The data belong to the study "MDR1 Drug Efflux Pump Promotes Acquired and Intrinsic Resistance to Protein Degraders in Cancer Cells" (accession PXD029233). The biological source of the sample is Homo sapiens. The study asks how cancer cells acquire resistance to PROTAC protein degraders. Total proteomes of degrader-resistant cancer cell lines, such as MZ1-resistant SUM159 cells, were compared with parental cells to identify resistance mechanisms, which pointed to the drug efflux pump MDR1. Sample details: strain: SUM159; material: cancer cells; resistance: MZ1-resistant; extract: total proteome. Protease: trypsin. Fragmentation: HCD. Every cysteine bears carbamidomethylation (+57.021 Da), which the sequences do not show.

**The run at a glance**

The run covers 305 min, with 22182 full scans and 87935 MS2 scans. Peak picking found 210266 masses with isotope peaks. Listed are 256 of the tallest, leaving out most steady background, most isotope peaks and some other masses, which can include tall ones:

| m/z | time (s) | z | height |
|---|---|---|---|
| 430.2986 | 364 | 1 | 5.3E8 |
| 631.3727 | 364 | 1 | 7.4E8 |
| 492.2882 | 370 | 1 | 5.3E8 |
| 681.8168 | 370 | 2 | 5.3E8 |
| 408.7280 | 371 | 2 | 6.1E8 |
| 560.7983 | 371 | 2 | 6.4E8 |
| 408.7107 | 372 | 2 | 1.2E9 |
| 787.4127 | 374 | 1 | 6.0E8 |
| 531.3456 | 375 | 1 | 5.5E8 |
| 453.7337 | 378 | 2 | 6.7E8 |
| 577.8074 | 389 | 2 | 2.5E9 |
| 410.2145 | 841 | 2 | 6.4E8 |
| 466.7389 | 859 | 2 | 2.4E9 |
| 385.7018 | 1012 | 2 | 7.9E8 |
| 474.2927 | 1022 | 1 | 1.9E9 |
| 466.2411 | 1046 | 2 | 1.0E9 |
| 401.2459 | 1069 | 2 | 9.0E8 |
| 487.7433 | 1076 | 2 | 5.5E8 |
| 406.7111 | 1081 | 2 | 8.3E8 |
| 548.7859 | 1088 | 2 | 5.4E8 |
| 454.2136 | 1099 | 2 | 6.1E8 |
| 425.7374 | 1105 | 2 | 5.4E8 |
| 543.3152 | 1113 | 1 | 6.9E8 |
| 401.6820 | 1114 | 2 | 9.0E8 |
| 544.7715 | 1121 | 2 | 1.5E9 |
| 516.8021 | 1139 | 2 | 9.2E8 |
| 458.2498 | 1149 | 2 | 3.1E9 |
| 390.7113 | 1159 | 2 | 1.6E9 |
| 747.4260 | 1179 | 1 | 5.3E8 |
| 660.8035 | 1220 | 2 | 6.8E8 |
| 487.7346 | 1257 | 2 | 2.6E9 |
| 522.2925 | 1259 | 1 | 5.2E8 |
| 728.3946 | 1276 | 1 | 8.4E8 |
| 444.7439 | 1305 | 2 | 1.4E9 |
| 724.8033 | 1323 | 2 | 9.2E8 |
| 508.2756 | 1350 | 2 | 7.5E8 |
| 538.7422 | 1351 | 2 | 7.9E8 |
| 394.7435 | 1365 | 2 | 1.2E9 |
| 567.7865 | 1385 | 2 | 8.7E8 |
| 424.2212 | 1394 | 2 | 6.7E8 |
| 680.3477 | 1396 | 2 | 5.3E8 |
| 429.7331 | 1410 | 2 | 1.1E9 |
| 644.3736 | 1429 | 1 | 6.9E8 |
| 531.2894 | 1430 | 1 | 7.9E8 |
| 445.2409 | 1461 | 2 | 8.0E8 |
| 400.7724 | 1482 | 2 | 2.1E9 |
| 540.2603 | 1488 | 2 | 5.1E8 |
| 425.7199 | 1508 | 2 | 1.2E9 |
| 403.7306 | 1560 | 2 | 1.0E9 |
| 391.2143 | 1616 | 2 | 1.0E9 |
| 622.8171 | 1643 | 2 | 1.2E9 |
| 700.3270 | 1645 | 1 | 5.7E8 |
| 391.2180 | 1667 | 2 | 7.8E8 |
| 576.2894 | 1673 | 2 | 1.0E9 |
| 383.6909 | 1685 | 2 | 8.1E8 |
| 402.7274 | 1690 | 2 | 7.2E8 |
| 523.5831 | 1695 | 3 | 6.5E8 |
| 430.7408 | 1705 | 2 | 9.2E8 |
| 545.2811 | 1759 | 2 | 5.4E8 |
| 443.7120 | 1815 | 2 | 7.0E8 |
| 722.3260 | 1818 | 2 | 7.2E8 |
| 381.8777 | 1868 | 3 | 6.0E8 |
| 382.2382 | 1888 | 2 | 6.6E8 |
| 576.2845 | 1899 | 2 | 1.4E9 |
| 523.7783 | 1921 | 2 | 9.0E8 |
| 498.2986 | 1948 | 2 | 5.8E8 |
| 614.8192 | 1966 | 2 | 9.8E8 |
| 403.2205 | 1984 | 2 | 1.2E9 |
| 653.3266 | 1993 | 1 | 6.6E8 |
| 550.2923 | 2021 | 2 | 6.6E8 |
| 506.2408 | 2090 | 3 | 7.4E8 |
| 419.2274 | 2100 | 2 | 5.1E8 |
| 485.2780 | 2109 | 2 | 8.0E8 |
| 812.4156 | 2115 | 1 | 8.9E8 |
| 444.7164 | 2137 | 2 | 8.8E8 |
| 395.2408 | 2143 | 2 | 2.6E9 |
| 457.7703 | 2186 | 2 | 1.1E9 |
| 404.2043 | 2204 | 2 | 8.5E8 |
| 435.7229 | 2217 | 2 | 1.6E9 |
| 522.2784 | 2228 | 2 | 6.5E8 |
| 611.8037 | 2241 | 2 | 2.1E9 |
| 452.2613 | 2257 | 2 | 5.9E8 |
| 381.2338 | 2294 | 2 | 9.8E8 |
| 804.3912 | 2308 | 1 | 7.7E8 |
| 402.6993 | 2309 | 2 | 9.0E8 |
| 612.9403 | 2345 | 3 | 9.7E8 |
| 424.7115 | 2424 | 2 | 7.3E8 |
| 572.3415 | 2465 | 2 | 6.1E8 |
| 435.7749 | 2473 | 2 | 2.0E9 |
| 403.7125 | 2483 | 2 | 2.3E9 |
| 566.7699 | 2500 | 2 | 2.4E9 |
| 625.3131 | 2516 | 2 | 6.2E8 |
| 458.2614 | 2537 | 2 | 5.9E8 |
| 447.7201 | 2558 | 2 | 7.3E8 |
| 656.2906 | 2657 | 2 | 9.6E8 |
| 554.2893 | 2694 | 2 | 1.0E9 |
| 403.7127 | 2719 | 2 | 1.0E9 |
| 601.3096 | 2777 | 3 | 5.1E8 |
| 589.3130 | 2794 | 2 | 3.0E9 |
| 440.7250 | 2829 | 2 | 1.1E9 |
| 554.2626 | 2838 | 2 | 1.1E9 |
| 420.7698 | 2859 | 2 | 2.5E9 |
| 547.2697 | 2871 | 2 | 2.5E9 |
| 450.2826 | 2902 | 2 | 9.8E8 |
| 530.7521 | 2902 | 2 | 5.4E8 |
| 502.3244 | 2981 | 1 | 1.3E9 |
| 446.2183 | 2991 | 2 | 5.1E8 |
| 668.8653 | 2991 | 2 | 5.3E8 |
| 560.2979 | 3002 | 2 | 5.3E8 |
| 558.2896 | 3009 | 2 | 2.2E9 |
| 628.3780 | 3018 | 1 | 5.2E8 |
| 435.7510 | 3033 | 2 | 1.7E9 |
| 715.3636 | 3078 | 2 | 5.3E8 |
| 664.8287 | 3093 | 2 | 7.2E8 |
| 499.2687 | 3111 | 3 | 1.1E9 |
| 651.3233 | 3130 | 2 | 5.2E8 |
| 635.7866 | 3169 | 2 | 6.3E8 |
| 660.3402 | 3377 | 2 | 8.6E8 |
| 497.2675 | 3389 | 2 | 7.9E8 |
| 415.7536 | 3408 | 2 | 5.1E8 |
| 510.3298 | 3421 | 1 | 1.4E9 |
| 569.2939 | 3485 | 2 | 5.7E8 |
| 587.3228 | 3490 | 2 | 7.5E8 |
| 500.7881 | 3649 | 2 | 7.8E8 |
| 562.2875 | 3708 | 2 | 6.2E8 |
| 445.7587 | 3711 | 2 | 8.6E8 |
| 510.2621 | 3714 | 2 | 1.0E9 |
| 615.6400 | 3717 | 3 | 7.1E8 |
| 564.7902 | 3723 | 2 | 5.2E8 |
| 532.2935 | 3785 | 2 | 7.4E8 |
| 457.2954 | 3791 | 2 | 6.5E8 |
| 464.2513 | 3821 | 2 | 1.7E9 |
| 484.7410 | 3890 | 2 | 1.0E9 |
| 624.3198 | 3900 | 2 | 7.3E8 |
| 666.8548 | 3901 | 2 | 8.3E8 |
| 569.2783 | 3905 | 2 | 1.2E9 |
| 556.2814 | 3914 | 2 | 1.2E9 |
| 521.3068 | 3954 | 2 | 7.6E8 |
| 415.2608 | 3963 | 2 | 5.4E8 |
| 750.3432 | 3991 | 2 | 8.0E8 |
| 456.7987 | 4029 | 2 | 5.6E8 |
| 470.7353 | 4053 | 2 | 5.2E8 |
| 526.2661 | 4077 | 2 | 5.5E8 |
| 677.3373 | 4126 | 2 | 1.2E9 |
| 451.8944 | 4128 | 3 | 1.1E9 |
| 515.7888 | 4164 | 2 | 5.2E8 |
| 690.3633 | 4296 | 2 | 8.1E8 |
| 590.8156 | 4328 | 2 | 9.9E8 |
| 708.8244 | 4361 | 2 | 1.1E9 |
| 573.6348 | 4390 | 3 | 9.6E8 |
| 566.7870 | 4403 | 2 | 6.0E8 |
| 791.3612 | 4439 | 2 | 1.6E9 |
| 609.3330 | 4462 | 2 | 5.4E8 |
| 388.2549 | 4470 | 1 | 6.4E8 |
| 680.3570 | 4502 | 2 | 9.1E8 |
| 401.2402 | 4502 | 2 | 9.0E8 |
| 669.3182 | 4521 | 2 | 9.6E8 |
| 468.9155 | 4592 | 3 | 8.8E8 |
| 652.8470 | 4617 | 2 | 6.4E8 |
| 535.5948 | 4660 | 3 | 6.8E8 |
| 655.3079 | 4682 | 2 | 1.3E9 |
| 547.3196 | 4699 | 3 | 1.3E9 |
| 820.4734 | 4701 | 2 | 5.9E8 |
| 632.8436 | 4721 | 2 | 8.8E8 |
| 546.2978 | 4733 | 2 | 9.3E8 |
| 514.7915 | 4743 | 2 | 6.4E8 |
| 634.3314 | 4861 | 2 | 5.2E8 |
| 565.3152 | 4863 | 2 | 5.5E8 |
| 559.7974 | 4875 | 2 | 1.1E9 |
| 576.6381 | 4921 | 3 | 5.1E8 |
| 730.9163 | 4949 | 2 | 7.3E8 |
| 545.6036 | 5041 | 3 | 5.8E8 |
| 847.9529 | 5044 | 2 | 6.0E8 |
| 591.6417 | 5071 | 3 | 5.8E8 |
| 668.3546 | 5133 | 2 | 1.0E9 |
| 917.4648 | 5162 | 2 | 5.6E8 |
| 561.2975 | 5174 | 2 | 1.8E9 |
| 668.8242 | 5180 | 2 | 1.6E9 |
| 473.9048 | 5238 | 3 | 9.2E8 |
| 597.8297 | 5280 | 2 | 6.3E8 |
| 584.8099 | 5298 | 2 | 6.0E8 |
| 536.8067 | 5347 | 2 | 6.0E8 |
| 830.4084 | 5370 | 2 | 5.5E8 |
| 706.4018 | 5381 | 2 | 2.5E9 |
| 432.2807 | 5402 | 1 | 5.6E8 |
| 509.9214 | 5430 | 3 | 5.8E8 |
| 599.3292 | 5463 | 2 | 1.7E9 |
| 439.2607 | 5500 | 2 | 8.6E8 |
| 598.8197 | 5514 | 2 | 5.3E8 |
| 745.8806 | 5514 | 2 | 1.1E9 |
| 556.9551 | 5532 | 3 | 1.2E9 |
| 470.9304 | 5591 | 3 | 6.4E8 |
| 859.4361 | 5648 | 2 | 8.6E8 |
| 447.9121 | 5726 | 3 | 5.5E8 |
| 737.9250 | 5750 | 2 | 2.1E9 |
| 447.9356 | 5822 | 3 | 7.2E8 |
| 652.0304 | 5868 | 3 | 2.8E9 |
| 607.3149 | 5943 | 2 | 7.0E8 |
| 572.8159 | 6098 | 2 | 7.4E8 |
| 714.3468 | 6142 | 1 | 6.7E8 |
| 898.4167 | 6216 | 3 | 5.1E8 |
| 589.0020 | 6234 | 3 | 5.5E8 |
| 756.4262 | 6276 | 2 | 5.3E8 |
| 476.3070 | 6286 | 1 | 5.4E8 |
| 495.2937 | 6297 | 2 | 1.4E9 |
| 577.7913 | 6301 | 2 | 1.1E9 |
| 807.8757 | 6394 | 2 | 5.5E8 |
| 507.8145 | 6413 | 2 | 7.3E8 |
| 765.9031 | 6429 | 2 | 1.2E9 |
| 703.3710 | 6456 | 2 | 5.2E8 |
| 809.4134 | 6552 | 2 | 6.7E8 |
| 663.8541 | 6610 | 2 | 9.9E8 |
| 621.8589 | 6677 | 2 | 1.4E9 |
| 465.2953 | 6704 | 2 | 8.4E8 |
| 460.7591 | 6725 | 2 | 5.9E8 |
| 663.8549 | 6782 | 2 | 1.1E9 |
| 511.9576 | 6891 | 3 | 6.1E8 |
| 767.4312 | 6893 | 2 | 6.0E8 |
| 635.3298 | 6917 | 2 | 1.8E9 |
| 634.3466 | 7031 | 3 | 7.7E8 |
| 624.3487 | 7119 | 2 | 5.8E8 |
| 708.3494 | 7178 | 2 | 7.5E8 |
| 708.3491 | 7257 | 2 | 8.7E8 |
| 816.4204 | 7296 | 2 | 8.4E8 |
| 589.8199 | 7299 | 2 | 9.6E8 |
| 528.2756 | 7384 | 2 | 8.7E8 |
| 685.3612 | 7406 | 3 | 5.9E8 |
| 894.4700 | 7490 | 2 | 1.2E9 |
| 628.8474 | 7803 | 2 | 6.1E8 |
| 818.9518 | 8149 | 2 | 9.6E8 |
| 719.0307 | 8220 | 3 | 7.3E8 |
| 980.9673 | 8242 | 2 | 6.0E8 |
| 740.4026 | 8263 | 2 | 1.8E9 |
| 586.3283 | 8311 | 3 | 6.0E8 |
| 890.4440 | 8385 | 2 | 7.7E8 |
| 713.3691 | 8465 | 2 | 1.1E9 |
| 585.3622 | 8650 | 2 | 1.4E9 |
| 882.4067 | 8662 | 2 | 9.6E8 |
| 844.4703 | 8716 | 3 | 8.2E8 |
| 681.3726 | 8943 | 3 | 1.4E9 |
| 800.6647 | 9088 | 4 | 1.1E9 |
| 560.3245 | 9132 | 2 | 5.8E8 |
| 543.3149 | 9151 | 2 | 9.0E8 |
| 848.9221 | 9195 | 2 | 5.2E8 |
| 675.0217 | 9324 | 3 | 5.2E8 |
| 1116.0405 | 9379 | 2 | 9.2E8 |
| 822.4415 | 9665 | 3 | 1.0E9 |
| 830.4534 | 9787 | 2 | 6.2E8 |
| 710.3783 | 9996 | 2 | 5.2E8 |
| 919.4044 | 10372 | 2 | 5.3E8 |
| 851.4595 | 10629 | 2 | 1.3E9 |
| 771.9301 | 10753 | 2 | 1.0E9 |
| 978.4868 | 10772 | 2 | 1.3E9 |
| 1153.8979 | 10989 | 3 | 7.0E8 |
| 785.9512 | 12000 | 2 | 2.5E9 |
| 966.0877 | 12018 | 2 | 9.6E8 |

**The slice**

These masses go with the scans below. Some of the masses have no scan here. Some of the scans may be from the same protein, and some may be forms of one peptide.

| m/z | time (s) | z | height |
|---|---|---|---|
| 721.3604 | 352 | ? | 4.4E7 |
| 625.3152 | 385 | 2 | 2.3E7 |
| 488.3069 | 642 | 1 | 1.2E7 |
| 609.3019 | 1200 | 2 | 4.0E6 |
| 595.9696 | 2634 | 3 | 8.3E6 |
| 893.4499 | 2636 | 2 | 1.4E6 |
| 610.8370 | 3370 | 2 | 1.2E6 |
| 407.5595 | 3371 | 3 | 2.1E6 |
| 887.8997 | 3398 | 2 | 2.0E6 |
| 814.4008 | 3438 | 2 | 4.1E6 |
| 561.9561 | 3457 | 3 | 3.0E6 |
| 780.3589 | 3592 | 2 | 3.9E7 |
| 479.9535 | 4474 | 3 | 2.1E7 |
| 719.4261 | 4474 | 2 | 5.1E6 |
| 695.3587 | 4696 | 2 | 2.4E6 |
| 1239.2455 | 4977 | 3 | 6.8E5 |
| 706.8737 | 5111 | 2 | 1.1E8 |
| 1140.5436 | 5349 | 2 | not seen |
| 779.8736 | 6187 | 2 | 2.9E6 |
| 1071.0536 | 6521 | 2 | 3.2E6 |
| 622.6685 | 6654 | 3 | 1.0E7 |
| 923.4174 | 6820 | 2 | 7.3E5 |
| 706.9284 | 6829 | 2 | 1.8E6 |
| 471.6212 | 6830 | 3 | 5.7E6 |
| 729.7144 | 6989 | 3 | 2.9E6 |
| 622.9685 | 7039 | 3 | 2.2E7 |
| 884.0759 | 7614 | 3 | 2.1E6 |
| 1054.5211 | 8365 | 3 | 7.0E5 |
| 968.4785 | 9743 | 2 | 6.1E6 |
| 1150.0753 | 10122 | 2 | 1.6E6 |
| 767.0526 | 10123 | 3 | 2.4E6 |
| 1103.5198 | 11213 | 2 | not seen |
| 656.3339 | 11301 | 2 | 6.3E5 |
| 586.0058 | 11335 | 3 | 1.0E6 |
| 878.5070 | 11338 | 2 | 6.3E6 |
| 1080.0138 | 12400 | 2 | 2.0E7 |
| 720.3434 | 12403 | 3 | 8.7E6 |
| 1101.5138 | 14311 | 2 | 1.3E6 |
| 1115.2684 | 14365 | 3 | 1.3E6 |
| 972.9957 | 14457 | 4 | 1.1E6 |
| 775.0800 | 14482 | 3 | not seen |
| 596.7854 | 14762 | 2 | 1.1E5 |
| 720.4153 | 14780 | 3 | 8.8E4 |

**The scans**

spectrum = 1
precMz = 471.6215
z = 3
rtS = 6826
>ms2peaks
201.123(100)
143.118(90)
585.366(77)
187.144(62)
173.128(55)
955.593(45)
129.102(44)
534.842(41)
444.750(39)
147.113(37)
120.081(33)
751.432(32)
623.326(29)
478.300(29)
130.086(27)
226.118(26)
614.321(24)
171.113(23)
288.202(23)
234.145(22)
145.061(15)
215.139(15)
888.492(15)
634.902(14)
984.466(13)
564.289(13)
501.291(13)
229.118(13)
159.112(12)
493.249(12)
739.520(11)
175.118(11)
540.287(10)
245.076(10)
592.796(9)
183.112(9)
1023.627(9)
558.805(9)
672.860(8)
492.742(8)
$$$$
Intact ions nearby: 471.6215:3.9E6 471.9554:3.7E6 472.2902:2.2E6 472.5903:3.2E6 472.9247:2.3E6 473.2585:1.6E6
Peak identities:
147.113	y1
739.520	y6
955.593	y8
478.300	y8++
534.842	y9++
585.366	y10++
634.902	y11++
145.061	b2
129.102	y1-H2O
130.086	y1-NH3
226.118	b3-H2O
Candidate sequences: {"GSVTLSEIRLPLK": "99%"}

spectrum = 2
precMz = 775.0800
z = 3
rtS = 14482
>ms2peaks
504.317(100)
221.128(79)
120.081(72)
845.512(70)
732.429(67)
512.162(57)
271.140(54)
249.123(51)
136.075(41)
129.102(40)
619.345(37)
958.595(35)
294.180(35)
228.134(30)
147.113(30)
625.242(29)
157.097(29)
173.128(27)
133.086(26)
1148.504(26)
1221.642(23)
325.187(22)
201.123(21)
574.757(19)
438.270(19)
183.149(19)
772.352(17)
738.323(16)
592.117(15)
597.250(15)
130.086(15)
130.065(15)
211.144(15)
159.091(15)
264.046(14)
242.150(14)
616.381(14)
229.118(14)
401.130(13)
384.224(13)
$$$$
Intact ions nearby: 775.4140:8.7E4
Peak identities:
147.113	y1
1148.504	y10
574.757	y10++
157.097	b1
271.140	b2
384.224	b3
130.086	y1-NH3
129.102	a1
Candidate sequences: {"[+43.0058]-LNLPINIIGLAPLCENM[+15.9949]PSGK": "40%"}

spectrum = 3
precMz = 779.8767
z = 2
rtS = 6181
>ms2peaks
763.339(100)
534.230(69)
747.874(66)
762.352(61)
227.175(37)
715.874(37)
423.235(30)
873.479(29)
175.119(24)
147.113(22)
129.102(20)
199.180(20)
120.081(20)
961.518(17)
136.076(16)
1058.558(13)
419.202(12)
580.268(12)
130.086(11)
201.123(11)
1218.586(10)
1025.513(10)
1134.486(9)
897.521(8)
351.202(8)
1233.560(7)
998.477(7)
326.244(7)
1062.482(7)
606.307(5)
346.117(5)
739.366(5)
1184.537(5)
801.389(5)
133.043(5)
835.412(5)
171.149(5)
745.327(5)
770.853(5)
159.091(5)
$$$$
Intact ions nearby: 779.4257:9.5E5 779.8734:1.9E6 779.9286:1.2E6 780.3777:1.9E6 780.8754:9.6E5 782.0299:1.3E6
Peak identities: none made
Candidate sequences: unidentified

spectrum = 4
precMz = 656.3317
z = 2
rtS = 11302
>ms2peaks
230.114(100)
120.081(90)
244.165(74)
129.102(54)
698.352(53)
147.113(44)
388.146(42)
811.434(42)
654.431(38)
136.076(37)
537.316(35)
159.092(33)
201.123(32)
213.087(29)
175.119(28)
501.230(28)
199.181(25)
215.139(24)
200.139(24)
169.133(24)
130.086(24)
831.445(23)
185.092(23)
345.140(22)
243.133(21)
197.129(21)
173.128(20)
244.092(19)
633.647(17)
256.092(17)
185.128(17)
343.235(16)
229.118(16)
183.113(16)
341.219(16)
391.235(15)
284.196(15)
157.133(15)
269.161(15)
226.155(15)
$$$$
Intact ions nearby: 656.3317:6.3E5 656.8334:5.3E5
Peak identities:
147.113	y1
244.165	y2
391.235	y3
698.352	y6
811.434	y7
388.146	b3
501.230	b4
129.102	y1-H2O
130.086	y1-NH3
226.155	y2-H2O
256.092	b2-H2O
284.196	internal LLG
341.219	internal NLL
120.081	imm(F)
136.076	imm(Y)
Candidate sequences: {"[+43.0058]-TENLLGSYFPK": "90%"}

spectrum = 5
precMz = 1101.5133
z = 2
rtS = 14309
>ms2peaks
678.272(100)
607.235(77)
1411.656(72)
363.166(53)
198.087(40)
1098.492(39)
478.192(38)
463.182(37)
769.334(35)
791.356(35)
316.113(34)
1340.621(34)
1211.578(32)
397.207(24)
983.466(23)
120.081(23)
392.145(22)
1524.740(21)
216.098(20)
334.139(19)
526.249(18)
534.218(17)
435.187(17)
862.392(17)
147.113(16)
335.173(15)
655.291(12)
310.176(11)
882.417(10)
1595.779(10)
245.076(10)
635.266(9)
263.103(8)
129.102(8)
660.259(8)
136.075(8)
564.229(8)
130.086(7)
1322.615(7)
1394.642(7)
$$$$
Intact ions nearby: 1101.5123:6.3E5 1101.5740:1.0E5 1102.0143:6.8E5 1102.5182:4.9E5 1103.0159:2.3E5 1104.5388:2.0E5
Peak identities:
147.113	y1
310.176	y2
397.207	y3
526.249	y4
655.291	y5
769.334	y6
882.417	y7
983.466	y8
1098.492	y9
1211.578	y10
1340.621	y11
1411.656	y12
1524.740	y13
1595.779	y14
216.098	b2
363.166	b3
478.192	b4
607.235	b5
678.272	b6
791.356	b7
862.392	b8
129.102	y1-H2O
130.086	y1-NH3
1322.615	y11-H2O
1394.642	y12-NH3
198.087	b2-H2O
660.259	b6-H2O
335.173	a3
245.076	internal DE
263.103	internal FD
316.113	internal DEA
334.139	internal AFD
392.145	internal FDE
463.182	internal AFDE
120.081	imm(F)
136.075	imm(Y)
Candidate sequences: {"[+43.0058]-TAFDEAIAELDTLNEESYK": "90%"}

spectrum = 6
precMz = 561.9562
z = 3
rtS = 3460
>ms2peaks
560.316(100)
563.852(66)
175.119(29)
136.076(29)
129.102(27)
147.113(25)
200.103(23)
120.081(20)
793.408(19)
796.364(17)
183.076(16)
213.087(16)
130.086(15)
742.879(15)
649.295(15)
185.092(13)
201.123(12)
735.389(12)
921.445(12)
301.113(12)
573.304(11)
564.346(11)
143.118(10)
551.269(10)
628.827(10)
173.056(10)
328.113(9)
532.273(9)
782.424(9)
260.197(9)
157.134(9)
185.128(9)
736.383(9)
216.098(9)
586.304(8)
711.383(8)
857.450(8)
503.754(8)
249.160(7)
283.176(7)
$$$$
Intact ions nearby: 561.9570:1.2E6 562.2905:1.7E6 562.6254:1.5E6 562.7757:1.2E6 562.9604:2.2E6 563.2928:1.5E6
Peak identities:
175.119	y1
921.445	y8
586.304	y10++
742.879	y13++
200.103	b2
857.450	y8-CH4SO
183.076	b2-NH3
Candidate sequences: {"AQLEAHLGQVM[+15.9949]ESVR": "90%"}

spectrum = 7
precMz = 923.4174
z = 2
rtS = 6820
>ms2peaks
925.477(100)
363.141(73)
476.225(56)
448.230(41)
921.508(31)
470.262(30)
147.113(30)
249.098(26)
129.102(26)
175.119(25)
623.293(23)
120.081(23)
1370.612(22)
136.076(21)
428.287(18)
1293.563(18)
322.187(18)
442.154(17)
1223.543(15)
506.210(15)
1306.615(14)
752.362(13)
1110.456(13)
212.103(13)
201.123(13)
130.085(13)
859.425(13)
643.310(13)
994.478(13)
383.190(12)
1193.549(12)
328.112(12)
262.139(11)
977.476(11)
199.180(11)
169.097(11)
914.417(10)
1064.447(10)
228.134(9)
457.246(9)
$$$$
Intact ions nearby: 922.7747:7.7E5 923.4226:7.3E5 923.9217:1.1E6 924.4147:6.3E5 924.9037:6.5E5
Peak identities:
147.113	y1
262.139	y2
506.210	y4
1110.456	y9
1223.543	y10
1370.612	y11
249.098	b2
363.141	b3
476.225	b4
623.293	b5
129.102	y1-H2O
130.085	y1-NH3
1306.615	y11-CH4SO
448.230	a4
914.417	precursor-H2O++
120.081	imm(F)
Candidate sequences: {"[-17.0265]-QHNIFLDQM[+15.9949]TIDEDK": "99%"}

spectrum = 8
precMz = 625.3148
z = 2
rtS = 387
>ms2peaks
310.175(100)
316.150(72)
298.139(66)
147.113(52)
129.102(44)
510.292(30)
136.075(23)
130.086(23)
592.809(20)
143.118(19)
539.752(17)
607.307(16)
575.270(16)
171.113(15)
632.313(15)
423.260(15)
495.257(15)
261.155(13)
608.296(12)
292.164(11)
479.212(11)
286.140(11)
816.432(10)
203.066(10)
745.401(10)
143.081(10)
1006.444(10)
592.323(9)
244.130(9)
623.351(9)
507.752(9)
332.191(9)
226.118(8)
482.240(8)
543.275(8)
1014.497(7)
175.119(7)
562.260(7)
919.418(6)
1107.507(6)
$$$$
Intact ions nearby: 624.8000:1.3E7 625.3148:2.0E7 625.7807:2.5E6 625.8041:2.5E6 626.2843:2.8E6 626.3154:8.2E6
Peak identities:
147.113	y1
332.191	y3
495.257	y4
632.313	y5
244.130	b2
129.102	y1-H2O
130.086	y1-NH3
226.118	b2-H2O
136.075	imm(Y)
Candidate sequences: {"KDMRSHYNAK": "80%"}

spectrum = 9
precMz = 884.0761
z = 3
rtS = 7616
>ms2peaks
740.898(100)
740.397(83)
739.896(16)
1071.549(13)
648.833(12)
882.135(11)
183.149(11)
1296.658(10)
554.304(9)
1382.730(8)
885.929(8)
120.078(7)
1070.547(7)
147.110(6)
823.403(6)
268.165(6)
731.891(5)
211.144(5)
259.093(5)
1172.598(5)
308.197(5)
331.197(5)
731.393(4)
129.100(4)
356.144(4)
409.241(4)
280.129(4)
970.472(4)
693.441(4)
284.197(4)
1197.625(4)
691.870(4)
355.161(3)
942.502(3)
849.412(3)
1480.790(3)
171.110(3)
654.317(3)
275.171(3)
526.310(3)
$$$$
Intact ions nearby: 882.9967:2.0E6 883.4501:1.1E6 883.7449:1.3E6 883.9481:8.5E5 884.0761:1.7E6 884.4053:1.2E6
Peak identities:
147.110	y1
654.317	y12++
554.304	b5
823.403	b8
970.472	b9
526.310	a5
120.078	imm(F)
Candidate sequences: {"RSPNVPGDFPDCPAGM[+15.9949]LFAEEQAK selected as M+1": "60%"}

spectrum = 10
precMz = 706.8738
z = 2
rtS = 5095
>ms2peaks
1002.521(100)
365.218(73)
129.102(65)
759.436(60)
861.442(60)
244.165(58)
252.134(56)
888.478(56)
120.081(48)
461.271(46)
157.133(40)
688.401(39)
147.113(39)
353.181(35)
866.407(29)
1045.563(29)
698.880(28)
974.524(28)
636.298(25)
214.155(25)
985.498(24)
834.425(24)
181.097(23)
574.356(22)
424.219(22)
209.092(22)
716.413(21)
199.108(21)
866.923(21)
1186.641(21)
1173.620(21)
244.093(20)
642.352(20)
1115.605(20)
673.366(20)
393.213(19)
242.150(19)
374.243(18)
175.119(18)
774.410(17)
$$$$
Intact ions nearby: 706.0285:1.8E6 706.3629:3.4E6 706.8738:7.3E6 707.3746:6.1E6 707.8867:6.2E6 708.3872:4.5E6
Peak identities:
147.113	y1
374.243	y3
461.271	y4
574.356	y5
688.401	y6
759.436	y7
888.478	y8
1002.521	y9
1115.605	y10
1186.641	y11
642.352	y12++
129.102	y1-H2O
985.498	y9-NH3
209.092	b2-H2O
393.213	b4-H2O
636.298	b6-H2O
199.108	a2
244.093	internal NE
Candidate sequences: {"EPALNEANLSNLK": "99%"}

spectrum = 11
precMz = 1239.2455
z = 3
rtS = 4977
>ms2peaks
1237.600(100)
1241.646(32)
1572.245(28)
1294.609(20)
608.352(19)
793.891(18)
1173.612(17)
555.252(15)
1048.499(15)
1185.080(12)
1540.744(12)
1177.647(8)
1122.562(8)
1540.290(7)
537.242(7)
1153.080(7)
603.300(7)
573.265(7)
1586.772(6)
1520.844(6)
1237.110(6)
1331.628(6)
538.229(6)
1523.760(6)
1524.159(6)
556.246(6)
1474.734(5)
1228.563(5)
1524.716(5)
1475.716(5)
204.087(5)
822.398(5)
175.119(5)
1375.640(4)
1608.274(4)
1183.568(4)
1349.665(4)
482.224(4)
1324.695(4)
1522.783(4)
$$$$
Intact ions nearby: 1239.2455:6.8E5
Peak identities:
175.119	y1
608.352	y6
1586.772	y16
793.891	y16++
1048.499	y21++
1331.628	y27++
1572.245	y32++
573.265	b7
1375.640	y14-NH3
1522.783	y16-CH4SO
555.252	b7-H2O
482.224	internal PPEAS
Candidate sequences: {"AGQGTSAPPEASPTAAPESSTSFPPAPTSGM[+15.9949]SHPPPAAR": "60%"}

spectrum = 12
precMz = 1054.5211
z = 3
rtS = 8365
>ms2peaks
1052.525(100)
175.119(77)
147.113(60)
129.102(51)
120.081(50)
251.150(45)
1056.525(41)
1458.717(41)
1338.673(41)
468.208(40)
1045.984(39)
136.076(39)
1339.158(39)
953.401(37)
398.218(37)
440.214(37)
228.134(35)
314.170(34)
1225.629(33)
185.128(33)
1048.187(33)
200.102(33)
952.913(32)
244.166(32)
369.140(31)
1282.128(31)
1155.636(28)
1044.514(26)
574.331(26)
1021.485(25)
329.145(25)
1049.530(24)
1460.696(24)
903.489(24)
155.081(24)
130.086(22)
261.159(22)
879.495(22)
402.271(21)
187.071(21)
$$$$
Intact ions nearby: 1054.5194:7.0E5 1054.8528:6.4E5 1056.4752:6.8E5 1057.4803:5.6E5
Peak identities:
147.113	y1
402.271	y4
1155.636	y12
1282.128	y24++
1338.673	y25++
200.102	b2
329.145	b3
129.102	y1-H2O
130.086	y1-NH3
369.140	b4-NH3
468.208	b5-NH3
1048.187	precursor-H2O+++
136.076	imm(Y)
Candidate sequences: {"QAEGVLSSQEYVLSHTEM[+15.9949]PGTLQAADAAIK selected as M+1": "60%"}

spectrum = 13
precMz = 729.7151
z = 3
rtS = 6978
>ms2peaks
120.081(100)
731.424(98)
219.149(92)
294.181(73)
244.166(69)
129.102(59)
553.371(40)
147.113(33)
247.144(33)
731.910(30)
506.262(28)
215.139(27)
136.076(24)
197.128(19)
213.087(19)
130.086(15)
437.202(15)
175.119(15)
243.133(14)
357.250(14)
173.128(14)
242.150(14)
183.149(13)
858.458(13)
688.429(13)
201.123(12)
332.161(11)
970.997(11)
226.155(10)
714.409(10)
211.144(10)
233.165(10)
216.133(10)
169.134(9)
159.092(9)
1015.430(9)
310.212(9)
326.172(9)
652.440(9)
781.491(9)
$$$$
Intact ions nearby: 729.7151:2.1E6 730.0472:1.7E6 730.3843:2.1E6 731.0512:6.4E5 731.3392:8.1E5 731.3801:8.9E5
Peak identities:
147.113	y1
244.166	y2
357.250	y3
553.371	y5
652.440	y6
970.997	y17++
247.144	b2
129.102	y1-H2O
130.086	y1-NH3
226.155	y2-H2O
219.149	a2
169.134	internal VP-CO
183.149	internal PL-CO
197.128	internal VP
211.144	internal PL
215.139	internal LE-CO
216.133	internal SK
243.133	internal LE
310.212	internal PVL
326.172	internal EVP
120.081	imm(F)
Candidate sequences: {"FVASKPLEEEEM[+15.9949]EVPVLPK": "90%"}

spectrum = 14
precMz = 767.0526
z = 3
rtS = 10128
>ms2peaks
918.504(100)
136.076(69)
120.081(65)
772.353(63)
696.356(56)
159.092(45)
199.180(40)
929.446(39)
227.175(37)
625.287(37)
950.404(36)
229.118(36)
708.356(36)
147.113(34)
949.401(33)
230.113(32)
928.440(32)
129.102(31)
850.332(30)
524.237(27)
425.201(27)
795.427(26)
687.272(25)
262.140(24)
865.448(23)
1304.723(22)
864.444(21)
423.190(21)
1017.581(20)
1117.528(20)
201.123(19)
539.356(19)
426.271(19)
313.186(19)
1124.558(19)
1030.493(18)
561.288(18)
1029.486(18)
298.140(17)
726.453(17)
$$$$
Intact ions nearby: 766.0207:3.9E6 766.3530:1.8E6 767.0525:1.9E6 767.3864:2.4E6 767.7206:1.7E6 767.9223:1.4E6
Peak identities:
147.113	y1
262.140	y2
425.201	y3
696.356	y6
795.427	y7
1029.486	y9
227.175	b2
426.271	b4
539.356	b5
129.102	y1-H2O
928.440	y17-H2O++
199.180	a2
313.186	internal LAQ
136.076	imm(Y)
1030.493	y9 M+1
Candidate sequences: {"LLAQLLGTSEEDSM[+15.9949]VGTLYDK": "90%"}

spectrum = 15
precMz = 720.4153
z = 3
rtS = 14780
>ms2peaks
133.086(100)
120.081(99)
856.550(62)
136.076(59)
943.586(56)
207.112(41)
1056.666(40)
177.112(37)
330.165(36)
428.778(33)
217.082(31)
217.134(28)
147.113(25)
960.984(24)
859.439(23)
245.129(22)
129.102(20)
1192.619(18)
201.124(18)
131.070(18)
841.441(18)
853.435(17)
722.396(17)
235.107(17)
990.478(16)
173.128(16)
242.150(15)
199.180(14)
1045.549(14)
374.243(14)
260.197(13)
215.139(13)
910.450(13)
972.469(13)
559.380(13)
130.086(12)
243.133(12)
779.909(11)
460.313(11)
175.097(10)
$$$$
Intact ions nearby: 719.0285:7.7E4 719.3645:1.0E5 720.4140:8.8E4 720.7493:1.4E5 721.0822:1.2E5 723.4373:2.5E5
Peak identities:
147.113	y1
260.197	y2
460.313	y4
559.380	y5
856.550	y8
428.778	y8++
943.586	y9
1056.666	y10
217.082	b2
330.165	b3
859.439	b8
990.478	b9
129.102	y1-H2O
130.086	y1-NH3
972.469	b9-H2O
Candidate sequences: {"TDLLSSLEMILSPTVVSILK": "99%"}

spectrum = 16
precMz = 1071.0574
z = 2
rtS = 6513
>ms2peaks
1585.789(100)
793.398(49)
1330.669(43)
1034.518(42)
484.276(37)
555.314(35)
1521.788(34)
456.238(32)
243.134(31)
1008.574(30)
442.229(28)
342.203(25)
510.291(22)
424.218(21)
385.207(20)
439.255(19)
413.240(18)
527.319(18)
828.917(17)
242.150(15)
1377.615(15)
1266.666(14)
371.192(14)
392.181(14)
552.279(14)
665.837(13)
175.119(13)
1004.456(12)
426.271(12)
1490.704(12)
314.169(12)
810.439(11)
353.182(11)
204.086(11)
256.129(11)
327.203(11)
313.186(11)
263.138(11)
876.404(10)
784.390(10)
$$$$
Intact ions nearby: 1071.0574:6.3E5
Peak identities:
1034.518	y10
1330.669	y13
665.837	y13++
1585.789	y16
793.398	y16++
828.917	y17++
243.134	b2
342.203	b3
413.240	b4
484.276	b5
555.314	b6
810.439	b9
1266.666	y13-CH4SO
1521.788	y16-CH4SO
784.390	y16-H2O++
527.319	a6
242.150	internal VAA
256.129	internal PGT
313.186	internal VAAA
353.182	internal PGTP
371.192	internal EVAA
424.218	internal PGTPA
552.279	internal PGTPAQ
Candidate sequences: {"LEVAAAPGTPAQPVAM[+15.9949]SLSADK selected as M+1": "90%"}

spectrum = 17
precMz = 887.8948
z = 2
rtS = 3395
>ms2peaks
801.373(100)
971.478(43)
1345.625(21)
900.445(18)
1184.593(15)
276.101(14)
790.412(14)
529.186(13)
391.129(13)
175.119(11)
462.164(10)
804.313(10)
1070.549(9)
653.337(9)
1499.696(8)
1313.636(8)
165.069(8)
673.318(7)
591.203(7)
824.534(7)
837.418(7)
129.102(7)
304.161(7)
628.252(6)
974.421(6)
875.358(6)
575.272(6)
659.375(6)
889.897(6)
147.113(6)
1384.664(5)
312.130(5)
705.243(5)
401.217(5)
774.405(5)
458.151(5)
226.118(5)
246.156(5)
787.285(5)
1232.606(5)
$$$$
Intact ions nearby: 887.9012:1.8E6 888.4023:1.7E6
Peak identities:
175.119	y1
304.161	y2
575.272	y5
801.373	y7
900.445	y8
971.478	y9
1070.549	y10
1184.593	y11
1313.636	y12
1384.664	y13
1499.696	y14
276.101	b2
391.129	b3
462.164	b4
591.203	b5
705.243	b6
804.313	b7
875.358	b8
974.421	b9
787.285	b7-NH3
Candidate sequences: {"M[+15.9949]QDAENVAVPEAAEER": "90%"}

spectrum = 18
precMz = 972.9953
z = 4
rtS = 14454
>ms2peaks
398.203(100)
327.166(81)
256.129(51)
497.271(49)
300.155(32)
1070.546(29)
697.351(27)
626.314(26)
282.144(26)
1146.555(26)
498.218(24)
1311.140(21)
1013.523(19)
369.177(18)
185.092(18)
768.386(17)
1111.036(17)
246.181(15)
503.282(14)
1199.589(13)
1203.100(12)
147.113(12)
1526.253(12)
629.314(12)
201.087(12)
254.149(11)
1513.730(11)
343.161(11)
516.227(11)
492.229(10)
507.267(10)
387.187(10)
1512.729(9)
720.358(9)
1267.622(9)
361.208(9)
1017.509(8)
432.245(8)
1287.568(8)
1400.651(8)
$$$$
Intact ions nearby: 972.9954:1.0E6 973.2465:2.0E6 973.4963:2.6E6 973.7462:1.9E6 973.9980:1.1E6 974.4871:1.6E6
Peak identities:
147.113	y1
246.181	y2
361.208	y3
432.245	y4
503.282	y5
1013.523	y10
507.267	y10++
1070.546	y11
1199.589	y12
1512.729	y15
1017.509	y29+++
185.092	b2
256.129	b3
327.166	b4
398.203	b5
497.271	b6
626.314	b7
697.351	b8
768.386	b9
1513.730	b31-H2O++
201.087	internal EA
282.144	internal AVE-H2O
300.155	internal AVE
343.161	internal DQV
Candidate sequences: {"[+42.0106]-AAAAAVEAAAPM[+15.9949]GALWGLVHDFVVGQQEGPADQVAADVK": "90%"}

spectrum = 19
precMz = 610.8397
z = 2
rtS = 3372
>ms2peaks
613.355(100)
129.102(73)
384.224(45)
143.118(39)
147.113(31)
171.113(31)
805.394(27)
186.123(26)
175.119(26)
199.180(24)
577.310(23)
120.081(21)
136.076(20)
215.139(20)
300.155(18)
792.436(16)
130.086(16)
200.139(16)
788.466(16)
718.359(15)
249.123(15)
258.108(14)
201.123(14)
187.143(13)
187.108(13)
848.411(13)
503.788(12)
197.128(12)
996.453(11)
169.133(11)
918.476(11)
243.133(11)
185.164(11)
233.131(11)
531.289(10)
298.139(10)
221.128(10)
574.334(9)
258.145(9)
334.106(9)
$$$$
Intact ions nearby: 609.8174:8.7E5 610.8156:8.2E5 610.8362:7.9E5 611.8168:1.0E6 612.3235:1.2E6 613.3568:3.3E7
Peak identities:
175.119	y1
577.310	y5
792.436	y7
503.788	y9++
298.139	b3-H2O
187.108	a2
120.081	imm(F)
Candidate sequences: {"DVTLSKPSFAR": "90%"}

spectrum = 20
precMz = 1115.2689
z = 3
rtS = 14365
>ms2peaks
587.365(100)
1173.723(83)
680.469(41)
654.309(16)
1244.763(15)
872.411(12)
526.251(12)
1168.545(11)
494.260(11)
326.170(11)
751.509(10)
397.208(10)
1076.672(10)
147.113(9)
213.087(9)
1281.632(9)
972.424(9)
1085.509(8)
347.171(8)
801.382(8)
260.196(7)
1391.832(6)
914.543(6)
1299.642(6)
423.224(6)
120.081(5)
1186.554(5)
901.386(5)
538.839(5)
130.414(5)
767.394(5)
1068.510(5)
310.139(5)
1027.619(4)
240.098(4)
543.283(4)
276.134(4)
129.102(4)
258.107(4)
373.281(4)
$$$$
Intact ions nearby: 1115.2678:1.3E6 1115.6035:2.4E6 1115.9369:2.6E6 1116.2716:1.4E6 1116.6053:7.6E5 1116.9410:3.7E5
Peak identities:
147.113	y1
260.196	y2
373.281	y3
680.469	y6
751.509	y7
1076.672	y10
538.839	y10++
1173.723	y11
587.365	y11++
1244.763	y12
1391.832	y13
901.386	b8
972.424	b9
1085.509	b10
1186.554	b11
1299.642	b12
129.102	y1-H2O
213.087	b2-H2O
1168.545	b11-H2O
1281.632	b12-H2O
240.098	internal EQ-H2O
258.107	internal EQ
276.134	internal QF
310.139	internal PPD
326.170	internal LPD
347.171	internal QFA
397.208	internal PDLA
423.224	internal PPDI
494.260	internal PPDIA
526.251	internal PDLAE
654.309	internal PDLAEQ
120.081	imm(F)
Candidate sequences: {"TEADVEQQALTLPDLAEQFAPPDIAPPLLIK": "90%"}

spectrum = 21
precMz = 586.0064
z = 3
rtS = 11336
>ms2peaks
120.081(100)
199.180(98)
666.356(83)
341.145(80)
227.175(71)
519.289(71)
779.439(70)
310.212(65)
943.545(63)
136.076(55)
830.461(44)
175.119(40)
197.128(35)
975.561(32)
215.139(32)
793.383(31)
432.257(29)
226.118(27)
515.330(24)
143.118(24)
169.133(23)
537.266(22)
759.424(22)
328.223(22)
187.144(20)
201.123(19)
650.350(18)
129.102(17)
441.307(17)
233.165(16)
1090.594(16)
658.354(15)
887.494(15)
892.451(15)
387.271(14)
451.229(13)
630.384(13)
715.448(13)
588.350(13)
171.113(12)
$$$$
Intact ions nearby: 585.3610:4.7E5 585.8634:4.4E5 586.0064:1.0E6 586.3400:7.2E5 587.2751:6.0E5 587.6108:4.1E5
Peak identities:
175.119	y1
432.257	y4
519.289	y5
666.356	y6
779.439	y7
975.561	y9
1090.594	y10
658.354	y12++
215.139	b2
328.223	b3
441.307	b4
197.128	b2-H2O
310.212	b3-H2O
187.144	a2
201.123	internal SL
226.118	internal PQ
341.145	internal PQD
537.266	internal PQDPV
650.350	internal PQDPVL
120.081	imm(F)
Candidate sequences: {"ITIIPQDPVLFSGSLR": "99%"}
Probable second peptide in the scan: ILLAELEQLK, 2+, precursor 585.36. Ions: b2 227.175, y5 630.384, y6 759.424, y7 830.461, y8 943.545

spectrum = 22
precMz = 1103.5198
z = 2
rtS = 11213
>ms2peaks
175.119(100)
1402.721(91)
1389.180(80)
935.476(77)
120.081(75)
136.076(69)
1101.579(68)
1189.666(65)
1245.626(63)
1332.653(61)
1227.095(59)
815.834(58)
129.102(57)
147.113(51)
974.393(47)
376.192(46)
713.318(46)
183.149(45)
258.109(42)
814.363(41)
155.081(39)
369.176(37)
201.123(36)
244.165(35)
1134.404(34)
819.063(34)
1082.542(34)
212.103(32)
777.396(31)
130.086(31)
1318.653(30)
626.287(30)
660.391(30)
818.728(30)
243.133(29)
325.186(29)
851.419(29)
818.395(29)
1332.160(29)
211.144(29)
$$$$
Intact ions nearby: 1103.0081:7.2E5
Peak identities:
175.119	y1
935.476	y7
1082.542	y8
1245.626	y9
120.081	imm(F)
136.076	imm(Y)
Candidate sequences: {"TM[+15.9949]EQLENVYFPWVSQYR": "90%"}

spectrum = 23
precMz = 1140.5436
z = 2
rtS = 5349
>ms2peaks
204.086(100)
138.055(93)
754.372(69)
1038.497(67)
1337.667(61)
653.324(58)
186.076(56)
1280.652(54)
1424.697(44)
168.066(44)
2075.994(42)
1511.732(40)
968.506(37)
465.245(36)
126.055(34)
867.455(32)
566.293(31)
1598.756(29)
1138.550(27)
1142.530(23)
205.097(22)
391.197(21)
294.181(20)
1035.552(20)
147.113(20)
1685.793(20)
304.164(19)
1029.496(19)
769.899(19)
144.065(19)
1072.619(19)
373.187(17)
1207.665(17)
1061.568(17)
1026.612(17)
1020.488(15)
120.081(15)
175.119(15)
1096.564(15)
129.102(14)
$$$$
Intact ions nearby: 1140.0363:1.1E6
Peak identities:
2075.994	y21
1038.497	y21++
205.097	b2
304.164	b3
391.197	b4
1029.496	b21++
373.187	b4-H2O
1020.488	b21-H2O++
120.081	imm(F)
Candidate sequences: {"FGVSSSSSGPSQTLTSTGNFKFG": "60%"}

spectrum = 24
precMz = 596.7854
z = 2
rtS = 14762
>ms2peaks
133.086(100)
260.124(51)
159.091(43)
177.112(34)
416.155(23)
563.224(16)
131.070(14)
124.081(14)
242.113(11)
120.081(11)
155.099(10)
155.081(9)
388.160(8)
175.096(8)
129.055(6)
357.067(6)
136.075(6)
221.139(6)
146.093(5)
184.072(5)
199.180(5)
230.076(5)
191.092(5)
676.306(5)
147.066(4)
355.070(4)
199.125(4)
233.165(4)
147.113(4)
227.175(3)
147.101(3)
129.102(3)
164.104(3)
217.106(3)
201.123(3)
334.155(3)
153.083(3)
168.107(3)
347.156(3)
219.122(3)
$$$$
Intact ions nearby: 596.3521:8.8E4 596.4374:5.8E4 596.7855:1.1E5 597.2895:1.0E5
Peak identities:
260.124	y3
347.156	y4
230.076	b2
416.155	b3
563.224	b4
676.306	b5
242.113	y3-H2O
388.160	a3
120.081	imm(F)
159.091	imm(W)
Candidate sequences: {"[+43.0058]-GEWFLLGSPGS": "90%"}

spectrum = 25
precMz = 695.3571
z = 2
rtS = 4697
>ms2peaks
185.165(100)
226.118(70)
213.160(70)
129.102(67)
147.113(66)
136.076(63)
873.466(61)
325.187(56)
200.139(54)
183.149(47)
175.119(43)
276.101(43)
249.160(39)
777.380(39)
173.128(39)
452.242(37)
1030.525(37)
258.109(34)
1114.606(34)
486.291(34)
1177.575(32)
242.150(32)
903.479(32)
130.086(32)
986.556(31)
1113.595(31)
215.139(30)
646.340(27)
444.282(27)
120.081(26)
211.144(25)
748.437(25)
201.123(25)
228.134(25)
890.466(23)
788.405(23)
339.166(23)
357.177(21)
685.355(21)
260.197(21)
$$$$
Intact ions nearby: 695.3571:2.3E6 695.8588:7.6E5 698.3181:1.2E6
Peak identities:
147.113	y1
646.340	y5
873.466	y7
986.556	y8
1114.606	y9
276.101	b3
129.102	y1-H2O
130.086	y1-NH3
Candidate sequences: {"AGM[+15.9949]QLNLEELQK": "90%"}
Probable second peptide in the scan: VIASELGSM[+15.9949]PELK, 2+, precursor 695.37. Ions: b2 213.160, y2 260.197, y4 486.291, y7 777.380, y8 890.466, y11 1177.575

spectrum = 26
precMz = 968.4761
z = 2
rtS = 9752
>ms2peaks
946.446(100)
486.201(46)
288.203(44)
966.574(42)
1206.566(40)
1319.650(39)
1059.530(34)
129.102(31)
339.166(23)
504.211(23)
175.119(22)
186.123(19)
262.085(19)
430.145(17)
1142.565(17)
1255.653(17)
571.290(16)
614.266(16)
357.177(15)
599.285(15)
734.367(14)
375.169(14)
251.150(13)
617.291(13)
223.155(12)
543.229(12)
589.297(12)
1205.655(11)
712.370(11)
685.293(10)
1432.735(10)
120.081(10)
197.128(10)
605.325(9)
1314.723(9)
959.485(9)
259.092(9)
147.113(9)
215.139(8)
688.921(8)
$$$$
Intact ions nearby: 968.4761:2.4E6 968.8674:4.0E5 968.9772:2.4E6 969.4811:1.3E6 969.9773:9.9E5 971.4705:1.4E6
Peak identities:
175.119	y1
288.203	y2
605.325	y5
734.367	y6
946.446	y8
1059.530	y9
1206.566	y10
1319.650	y11
1432.735	y12
357.177	b3
504.211	b4
617.291	b5
1142.565	y10-CH4SO
1255.653	y11-CH4SO
339.166	b3-H2O
486.201	b4-H2O
599.285	b5-H2O
712.370	b6-H2O
215.139	a2
589.297	a5
262.085	internal NM[+15.9949]
375.169	internal LNM[+15.9949]
Candidate sequences: {"ELNM[+15.9949]IIM[+15.9949]LPDETTDLR": "99%"}

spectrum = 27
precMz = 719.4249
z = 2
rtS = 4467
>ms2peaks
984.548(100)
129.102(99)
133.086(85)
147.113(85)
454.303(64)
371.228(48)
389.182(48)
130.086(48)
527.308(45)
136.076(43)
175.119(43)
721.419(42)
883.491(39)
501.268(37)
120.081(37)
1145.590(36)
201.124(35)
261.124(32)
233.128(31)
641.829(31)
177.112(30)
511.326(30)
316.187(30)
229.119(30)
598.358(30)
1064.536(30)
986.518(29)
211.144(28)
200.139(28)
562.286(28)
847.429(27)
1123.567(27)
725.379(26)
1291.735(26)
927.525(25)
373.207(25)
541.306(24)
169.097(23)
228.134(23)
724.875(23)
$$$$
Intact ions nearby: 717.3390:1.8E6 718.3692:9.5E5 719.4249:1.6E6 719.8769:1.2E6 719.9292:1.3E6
Peak identities:
147.113	y1
454.303	y4
511.326	y5
598.358	y6
927.525	b8
984.548	b9
541.306	b10++
1291.735	b12
129.102	y1-H2O
130.086	y1-NH3
Candidate sequences: {"LRETLNISGPPLK": "90%"}

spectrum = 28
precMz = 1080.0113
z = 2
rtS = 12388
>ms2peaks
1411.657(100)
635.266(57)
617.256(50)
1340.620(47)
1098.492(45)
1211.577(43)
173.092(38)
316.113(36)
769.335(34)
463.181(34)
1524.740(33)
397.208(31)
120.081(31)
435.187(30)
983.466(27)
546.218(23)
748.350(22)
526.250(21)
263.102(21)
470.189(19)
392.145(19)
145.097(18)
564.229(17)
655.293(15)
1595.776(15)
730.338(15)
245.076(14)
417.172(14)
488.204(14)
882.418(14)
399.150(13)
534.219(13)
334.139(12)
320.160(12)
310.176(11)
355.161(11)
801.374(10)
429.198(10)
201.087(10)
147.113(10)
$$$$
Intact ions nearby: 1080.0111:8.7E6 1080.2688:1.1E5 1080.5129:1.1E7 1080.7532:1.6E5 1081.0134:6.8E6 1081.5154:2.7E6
Compared with scan 5, this peptide measures about 43.00 Da lighter. Recurring here: that scan's y7, y8, y9, y10, y11, y12, y13 and y14. Moved by the same mass: that scan's b2 to 173.092, b3 to 320.160, b4 to 435.187, b5 to 564.229, b6 to 635.266.
Peak identities:
147.113	y1
310.176	y2
397.208	y3
526.250	y4
655.293	y5
769.335	y6
882.418	y7
983.466	y8
1098.492	y9
1211.577	y10
1340.620	y11
1411.657	y12
1524.740	y13
1595.776	y14
173.092	b2
320.160	b3
435.187	b4
564.229	b5
635.266	b6
748.350	b7
417.172	b4-H2O
546.218	b5-H2O
617.256	b6-H2O
730.338	b7-H2O
801.374	b8-H2O
145.097	a2
201.087	internal EA
245.076	internal DE
263.102	internal FD
316.113	internal DEA
334.139	internal AFD
392.145	internal FDE
429.198	internal DEAI
463.181	internal AFDE
120.081	imm(F)
Candidate sequences: {"TAFDEAIAELDTLNEESYK": "99%"}

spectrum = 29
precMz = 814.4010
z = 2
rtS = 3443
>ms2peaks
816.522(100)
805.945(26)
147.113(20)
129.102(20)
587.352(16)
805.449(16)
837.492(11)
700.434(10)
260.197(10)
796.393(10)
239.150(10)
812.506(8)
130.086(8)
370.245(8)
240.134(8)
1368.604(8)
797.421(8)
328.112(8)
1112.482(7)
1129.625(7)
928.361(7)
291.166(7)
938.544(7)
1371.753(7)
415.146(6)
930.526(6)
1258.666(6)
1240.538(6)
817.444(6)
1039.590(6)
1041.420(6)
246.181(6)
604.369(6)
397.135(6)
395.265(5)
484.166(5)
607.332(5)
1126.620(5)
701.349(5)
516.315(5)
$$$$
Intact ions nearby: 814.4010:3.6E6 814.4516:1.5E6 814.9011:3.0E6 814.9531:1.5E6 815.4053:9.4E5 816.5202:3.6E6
Peak identities:
147.113	y1
260.197	y2
516.315	y4
587.352	y5
700.434	y6
837.492	y7
938.544	y8
1039.590	y9
1126.620	y10
607.332	y11++
328.112	b3
415.146	b4
928.361	b9
1112.482	b11
1240.538	b12
1368.604	b13
129.102	y1-H2O
130.086	y1-NH3
370.245	y3-H2O
397.135	b4-H2O
484.166	b5-H2O
Candidate sequences: {"[-17.0265]-QDTSSSTTHLAQQLK": "99%"}

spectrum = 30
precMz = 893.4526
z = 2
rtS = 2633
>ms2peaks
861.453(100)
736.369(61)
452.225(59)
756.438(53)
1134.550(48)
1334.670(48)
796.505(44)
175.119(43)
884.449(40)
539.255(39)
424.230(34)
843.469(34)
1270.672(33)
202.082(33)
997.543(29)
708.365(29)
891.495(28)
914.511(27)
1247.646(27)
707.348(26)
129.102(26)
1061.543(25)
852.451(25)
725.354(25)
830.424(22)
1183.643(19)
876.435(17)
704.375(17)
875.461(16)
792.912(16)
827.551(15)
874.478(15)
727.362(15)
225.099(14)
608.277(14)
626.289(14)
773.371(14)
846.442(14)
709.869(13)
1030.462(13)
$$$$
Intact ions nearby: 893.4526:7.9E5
Peak identities:
175.119	y1
756.438	y8
843.469	y9
914.511	y10
1061.543	y11
1247.646	y13
1334.670	y14
736.369	y15++
792.912	y16++
202.082	b2
452.225	b4
539.255	b5
626.289	b6
725.354	b7
1030.462	b10
997.543	y11-CH4SO
1183.643	y13-CH4SO
1270.672	y14-CH4SO
704.375	y15-CH4SO++
727.362	y15-H2O++
608.277	b6-H2O
707.348	b7-H2O
424.230	a4
861.453	precursor-CH4SO++
884.449	precursor-H2O++
225.099	internal HS
Candidate sequences: {"SNIHSSVM[+15.9949]ASPGGLSAVR": "99%"}

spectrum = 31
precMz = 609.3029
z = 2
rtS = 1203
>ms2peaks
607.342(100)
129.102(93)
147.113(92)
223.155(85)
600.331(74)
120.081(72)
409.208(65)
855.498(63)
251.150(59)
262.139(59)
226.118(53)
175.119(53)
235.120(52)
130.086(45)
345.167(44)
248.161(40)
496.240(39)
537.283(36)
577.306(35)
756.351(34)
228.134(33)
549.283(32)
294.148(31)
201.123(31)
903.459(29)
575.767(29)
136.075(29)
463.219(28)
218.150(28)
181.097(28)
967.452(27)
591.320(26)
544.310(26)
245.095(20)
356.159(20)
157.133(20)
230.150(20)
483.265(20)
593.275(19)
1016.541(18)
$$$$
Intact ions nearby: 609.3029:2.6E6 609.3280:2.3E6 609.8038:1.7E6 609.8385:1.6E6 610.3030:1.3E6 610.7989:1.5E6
Peak identities:
147.113	y1
294.148	y2
967.452	y8
251.150	b2
129.102	y1-H2O
130.086	y1-NH3
230.150	y2-CH4SO
903.459	y8-CH4SO
1016.541	y9-CH4SO
223.155	a2
577.306	precursor-CH4SO++
136.075	imm(Y)
Candidate sequences: {"HIGNPEYLM[+15.9949]K": "90%"}

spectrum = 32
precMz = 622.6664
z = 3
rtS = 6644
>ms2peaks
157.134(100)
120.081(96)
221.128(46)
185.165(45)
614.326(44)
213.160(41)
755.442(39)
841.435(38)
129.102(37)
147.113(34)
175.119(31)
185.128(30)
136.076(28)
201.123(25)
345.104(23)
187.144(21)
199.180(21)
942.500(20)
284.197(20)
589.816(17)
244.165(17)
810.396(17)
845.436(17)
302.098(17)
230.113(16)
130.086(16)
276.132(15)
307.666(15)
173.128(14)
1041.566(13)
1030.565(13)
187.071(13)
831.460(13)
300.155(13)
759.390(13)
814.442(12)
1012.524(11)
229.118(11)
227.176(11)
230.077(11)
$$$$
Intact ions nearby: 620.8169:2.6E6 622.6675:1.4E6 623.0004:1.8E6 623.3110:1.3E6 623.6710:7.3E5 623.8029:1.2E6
Peak identities:
175.119	y1
614.326	y5
307.666	y5++
814.442	y7
942.500	y8
1041.566	y9
589.816	y10++
841.435	y14++
185.128	b2
759.390	y13-NH3++
157.134	a2
173.128	internal SL-CO
201.123	internal SL
229.118	internal EV
276.132	internal FQ
120.081	imm(F)
Candidate sequences: {"AIFQEVHVQSLPQVDR": "90%"}

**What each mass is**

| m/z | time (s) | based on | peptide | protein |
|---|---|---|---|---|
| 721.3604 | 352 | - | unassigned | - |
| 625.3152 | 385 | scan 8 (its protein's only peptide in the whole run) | KDMRSHYNAK (uncertain) | ZBTB1, if the peptide is right (rests on one peptide) |
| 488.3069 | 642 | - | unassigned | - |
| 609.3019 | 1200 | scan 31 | HIGNPEYLM[+15.9949]K | CEP41 |
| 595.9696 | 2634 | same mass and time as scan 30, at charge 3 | SNIHSSVM[+15.9949]ASPGGLSAVR | ANLN |
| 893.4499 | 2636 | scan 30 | SNIHSSVM[+15.9949]ASPGGLSAVR | ANLN |
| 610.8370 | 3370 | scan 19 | DVTLSKPSFAR | ZC3H4 |
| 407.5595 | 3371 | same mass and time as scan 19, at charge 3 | DVTLSKPSFAR | ZC3H4 |
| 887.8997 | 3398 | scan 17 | M[+15.9949]QDAENVAVPEAAEER | EIF3B |
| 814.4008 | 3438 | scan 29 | [-17.0265]-QDTSSSTTHLAQQLK | ANLN |
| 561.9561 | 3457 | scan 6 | AQLEAHLGQVM[+15.9949]ESVR | GOLGA2 |
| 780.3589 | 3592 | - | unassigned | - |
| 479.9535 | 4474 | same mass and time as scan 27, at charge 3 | LRETLNISGPPLK | LAP3 |
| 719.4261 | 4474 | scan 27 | LRETLNISGPPLK | LAP3 |
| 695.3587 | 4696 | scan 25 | AGM[+15.9949]QLNLEELQK | GOLGA2 |
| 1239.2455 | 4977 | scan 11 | AGQGTSAPPEASPTAAPESSTSFPPAPTSGM[+15.9949]SHPPPAAR (uncertain) | RAD23A, if the peptide is right |
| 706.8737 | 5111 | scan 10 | EPALNEANLSNLK | PSME1 |
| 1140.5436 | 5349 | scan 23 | FGVSSSSSGPSQTLTSTGNFKFG (uncertain) | NUP153, if the peptide is right |
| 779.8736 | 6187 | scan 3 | unassigned | - |
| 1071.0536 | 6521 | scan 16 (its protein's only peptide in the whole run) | LEVAAAPGTPAQPVAM[+15.9949]SLSADK selected as M+1 | COMMD4 (rests on one peptide) |
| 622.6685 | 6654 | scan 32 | AIFQEVHVQSLPQVDR | MMS19 |
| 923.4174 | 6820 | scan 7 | [-17.0265]-QHNIFLDQM[+15.9949]TIDEDK | KIF11 |
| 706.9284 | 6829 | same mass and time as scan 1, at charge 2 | GSVTLSEIRLPLK | ANLN |
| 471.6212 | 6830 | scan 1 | GSVTLSEIRLPLK | ANLN |
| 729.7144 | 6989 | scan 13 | FVASKPLEEEEM[+15.9949]EVPVLPK | NUP153 |
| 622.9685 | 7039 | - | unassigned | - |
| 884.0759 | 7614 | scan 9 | RSPNVPGDFPDCPAGM[+15.9949]LFAEEQAK selected as M+1 (uncertain) | POP1, if the peptide is right |
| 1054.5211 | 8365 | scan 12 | QAEGVLSSQEYVLSHTEM[+15.9949]PGTLQAADAAIK selected as M+1 (uncertain) | SPTBN2, if the peptide is right |
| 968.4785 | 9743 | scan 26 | ELNM[+15.9949]IIM[+15.9949]LPDETTDLR | SERPINB6 |
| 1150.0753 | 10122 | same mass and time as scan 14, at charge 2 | LLAQLLGTSEEDSM[+15.9949]VGTLYDK | MYG1 |
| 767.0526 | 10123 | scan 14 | LLAQLLGTSEEDSM[+15.9949]VGTLYDK | MYG1 |
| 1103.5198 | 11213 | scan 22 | TM[+15.9949]EQLENVYFPWVSQYR | EXOC6 |
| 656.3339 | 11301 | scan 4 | [+43.0058]-TENLLGSYFPK | PSME1 |
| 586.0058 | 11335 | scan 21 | ITIIPQDPVLFSGSLR | ABCC1 |
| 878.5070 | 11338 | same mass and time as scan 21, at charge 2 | ITIIPQDPVLFSGSLR | ABCC1 |
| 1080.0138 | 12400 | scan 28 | TAFDEAIAELDTLNEESYK | YWHAB |
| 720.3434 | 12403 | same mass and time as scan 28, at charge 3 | TAFDEAIAELDTLNEESYK | YWHAB |
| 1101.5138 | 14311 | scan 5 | [+43.0058]-TAFDEAIAELDTLNEESYK | YWHAB |
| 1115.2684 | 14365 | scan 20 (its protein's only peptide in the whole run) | TEADVEQQALTLPDLAEQFAPPDIAPPLLIK | PIK3R1 (rests on one peptide) |
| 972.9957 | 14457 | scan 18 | [+42.0106]-AAAAAVEAAAPM[+15.9949]GALWGLVHDFVVGQQEGPADQVAADVK | MMS19 |
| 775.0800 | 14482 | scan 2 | [+43.0058]-LNLPINIIGLAPLCENM[+15.9949]PSGK (only a guess) | LAP3, if the peptide is right |
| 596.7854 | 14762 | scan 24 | [+43.0058]-GEWFLLGSPGS | MMS19 |
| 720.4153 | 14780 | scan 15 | TDLLSSLEMILSPTVVSILK | KIF11 |

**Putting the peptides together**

- Scans 1, 29 and 30: 3 peptides of Anillin (ANLN, Q9NQW6). These scans cover residues 414-428, 802-814 and 918-935 of its 1124 residues.
- Scans 4 and 10: 2 peptides of Proteasome activator complex subunit 1 (PSME1, Q06323). These scans cover residues 25-35 and 46-58 of its 249 residues.
- Scans 6 and 25: 2 peptides of Golgin subfamily A member 2 (GOLGA2, Q08379). These scans cover residues 329-340 and 373-387 of its 1002 residues.
- Scans 7 and 15: 2 peptides of Kinesin-like protein KIF11 (KIF11, P52732). These scans cover residues 630-649 and 876-890 of its 1056 residues.
- Scans 18, 24 and 32: 3 peptides of MMS19 nucleotide excision repair protein homolog (MMS19, Q96T76). These scans cover residues 2-40, 133-148 and 1020-1030 of its 1030 residues.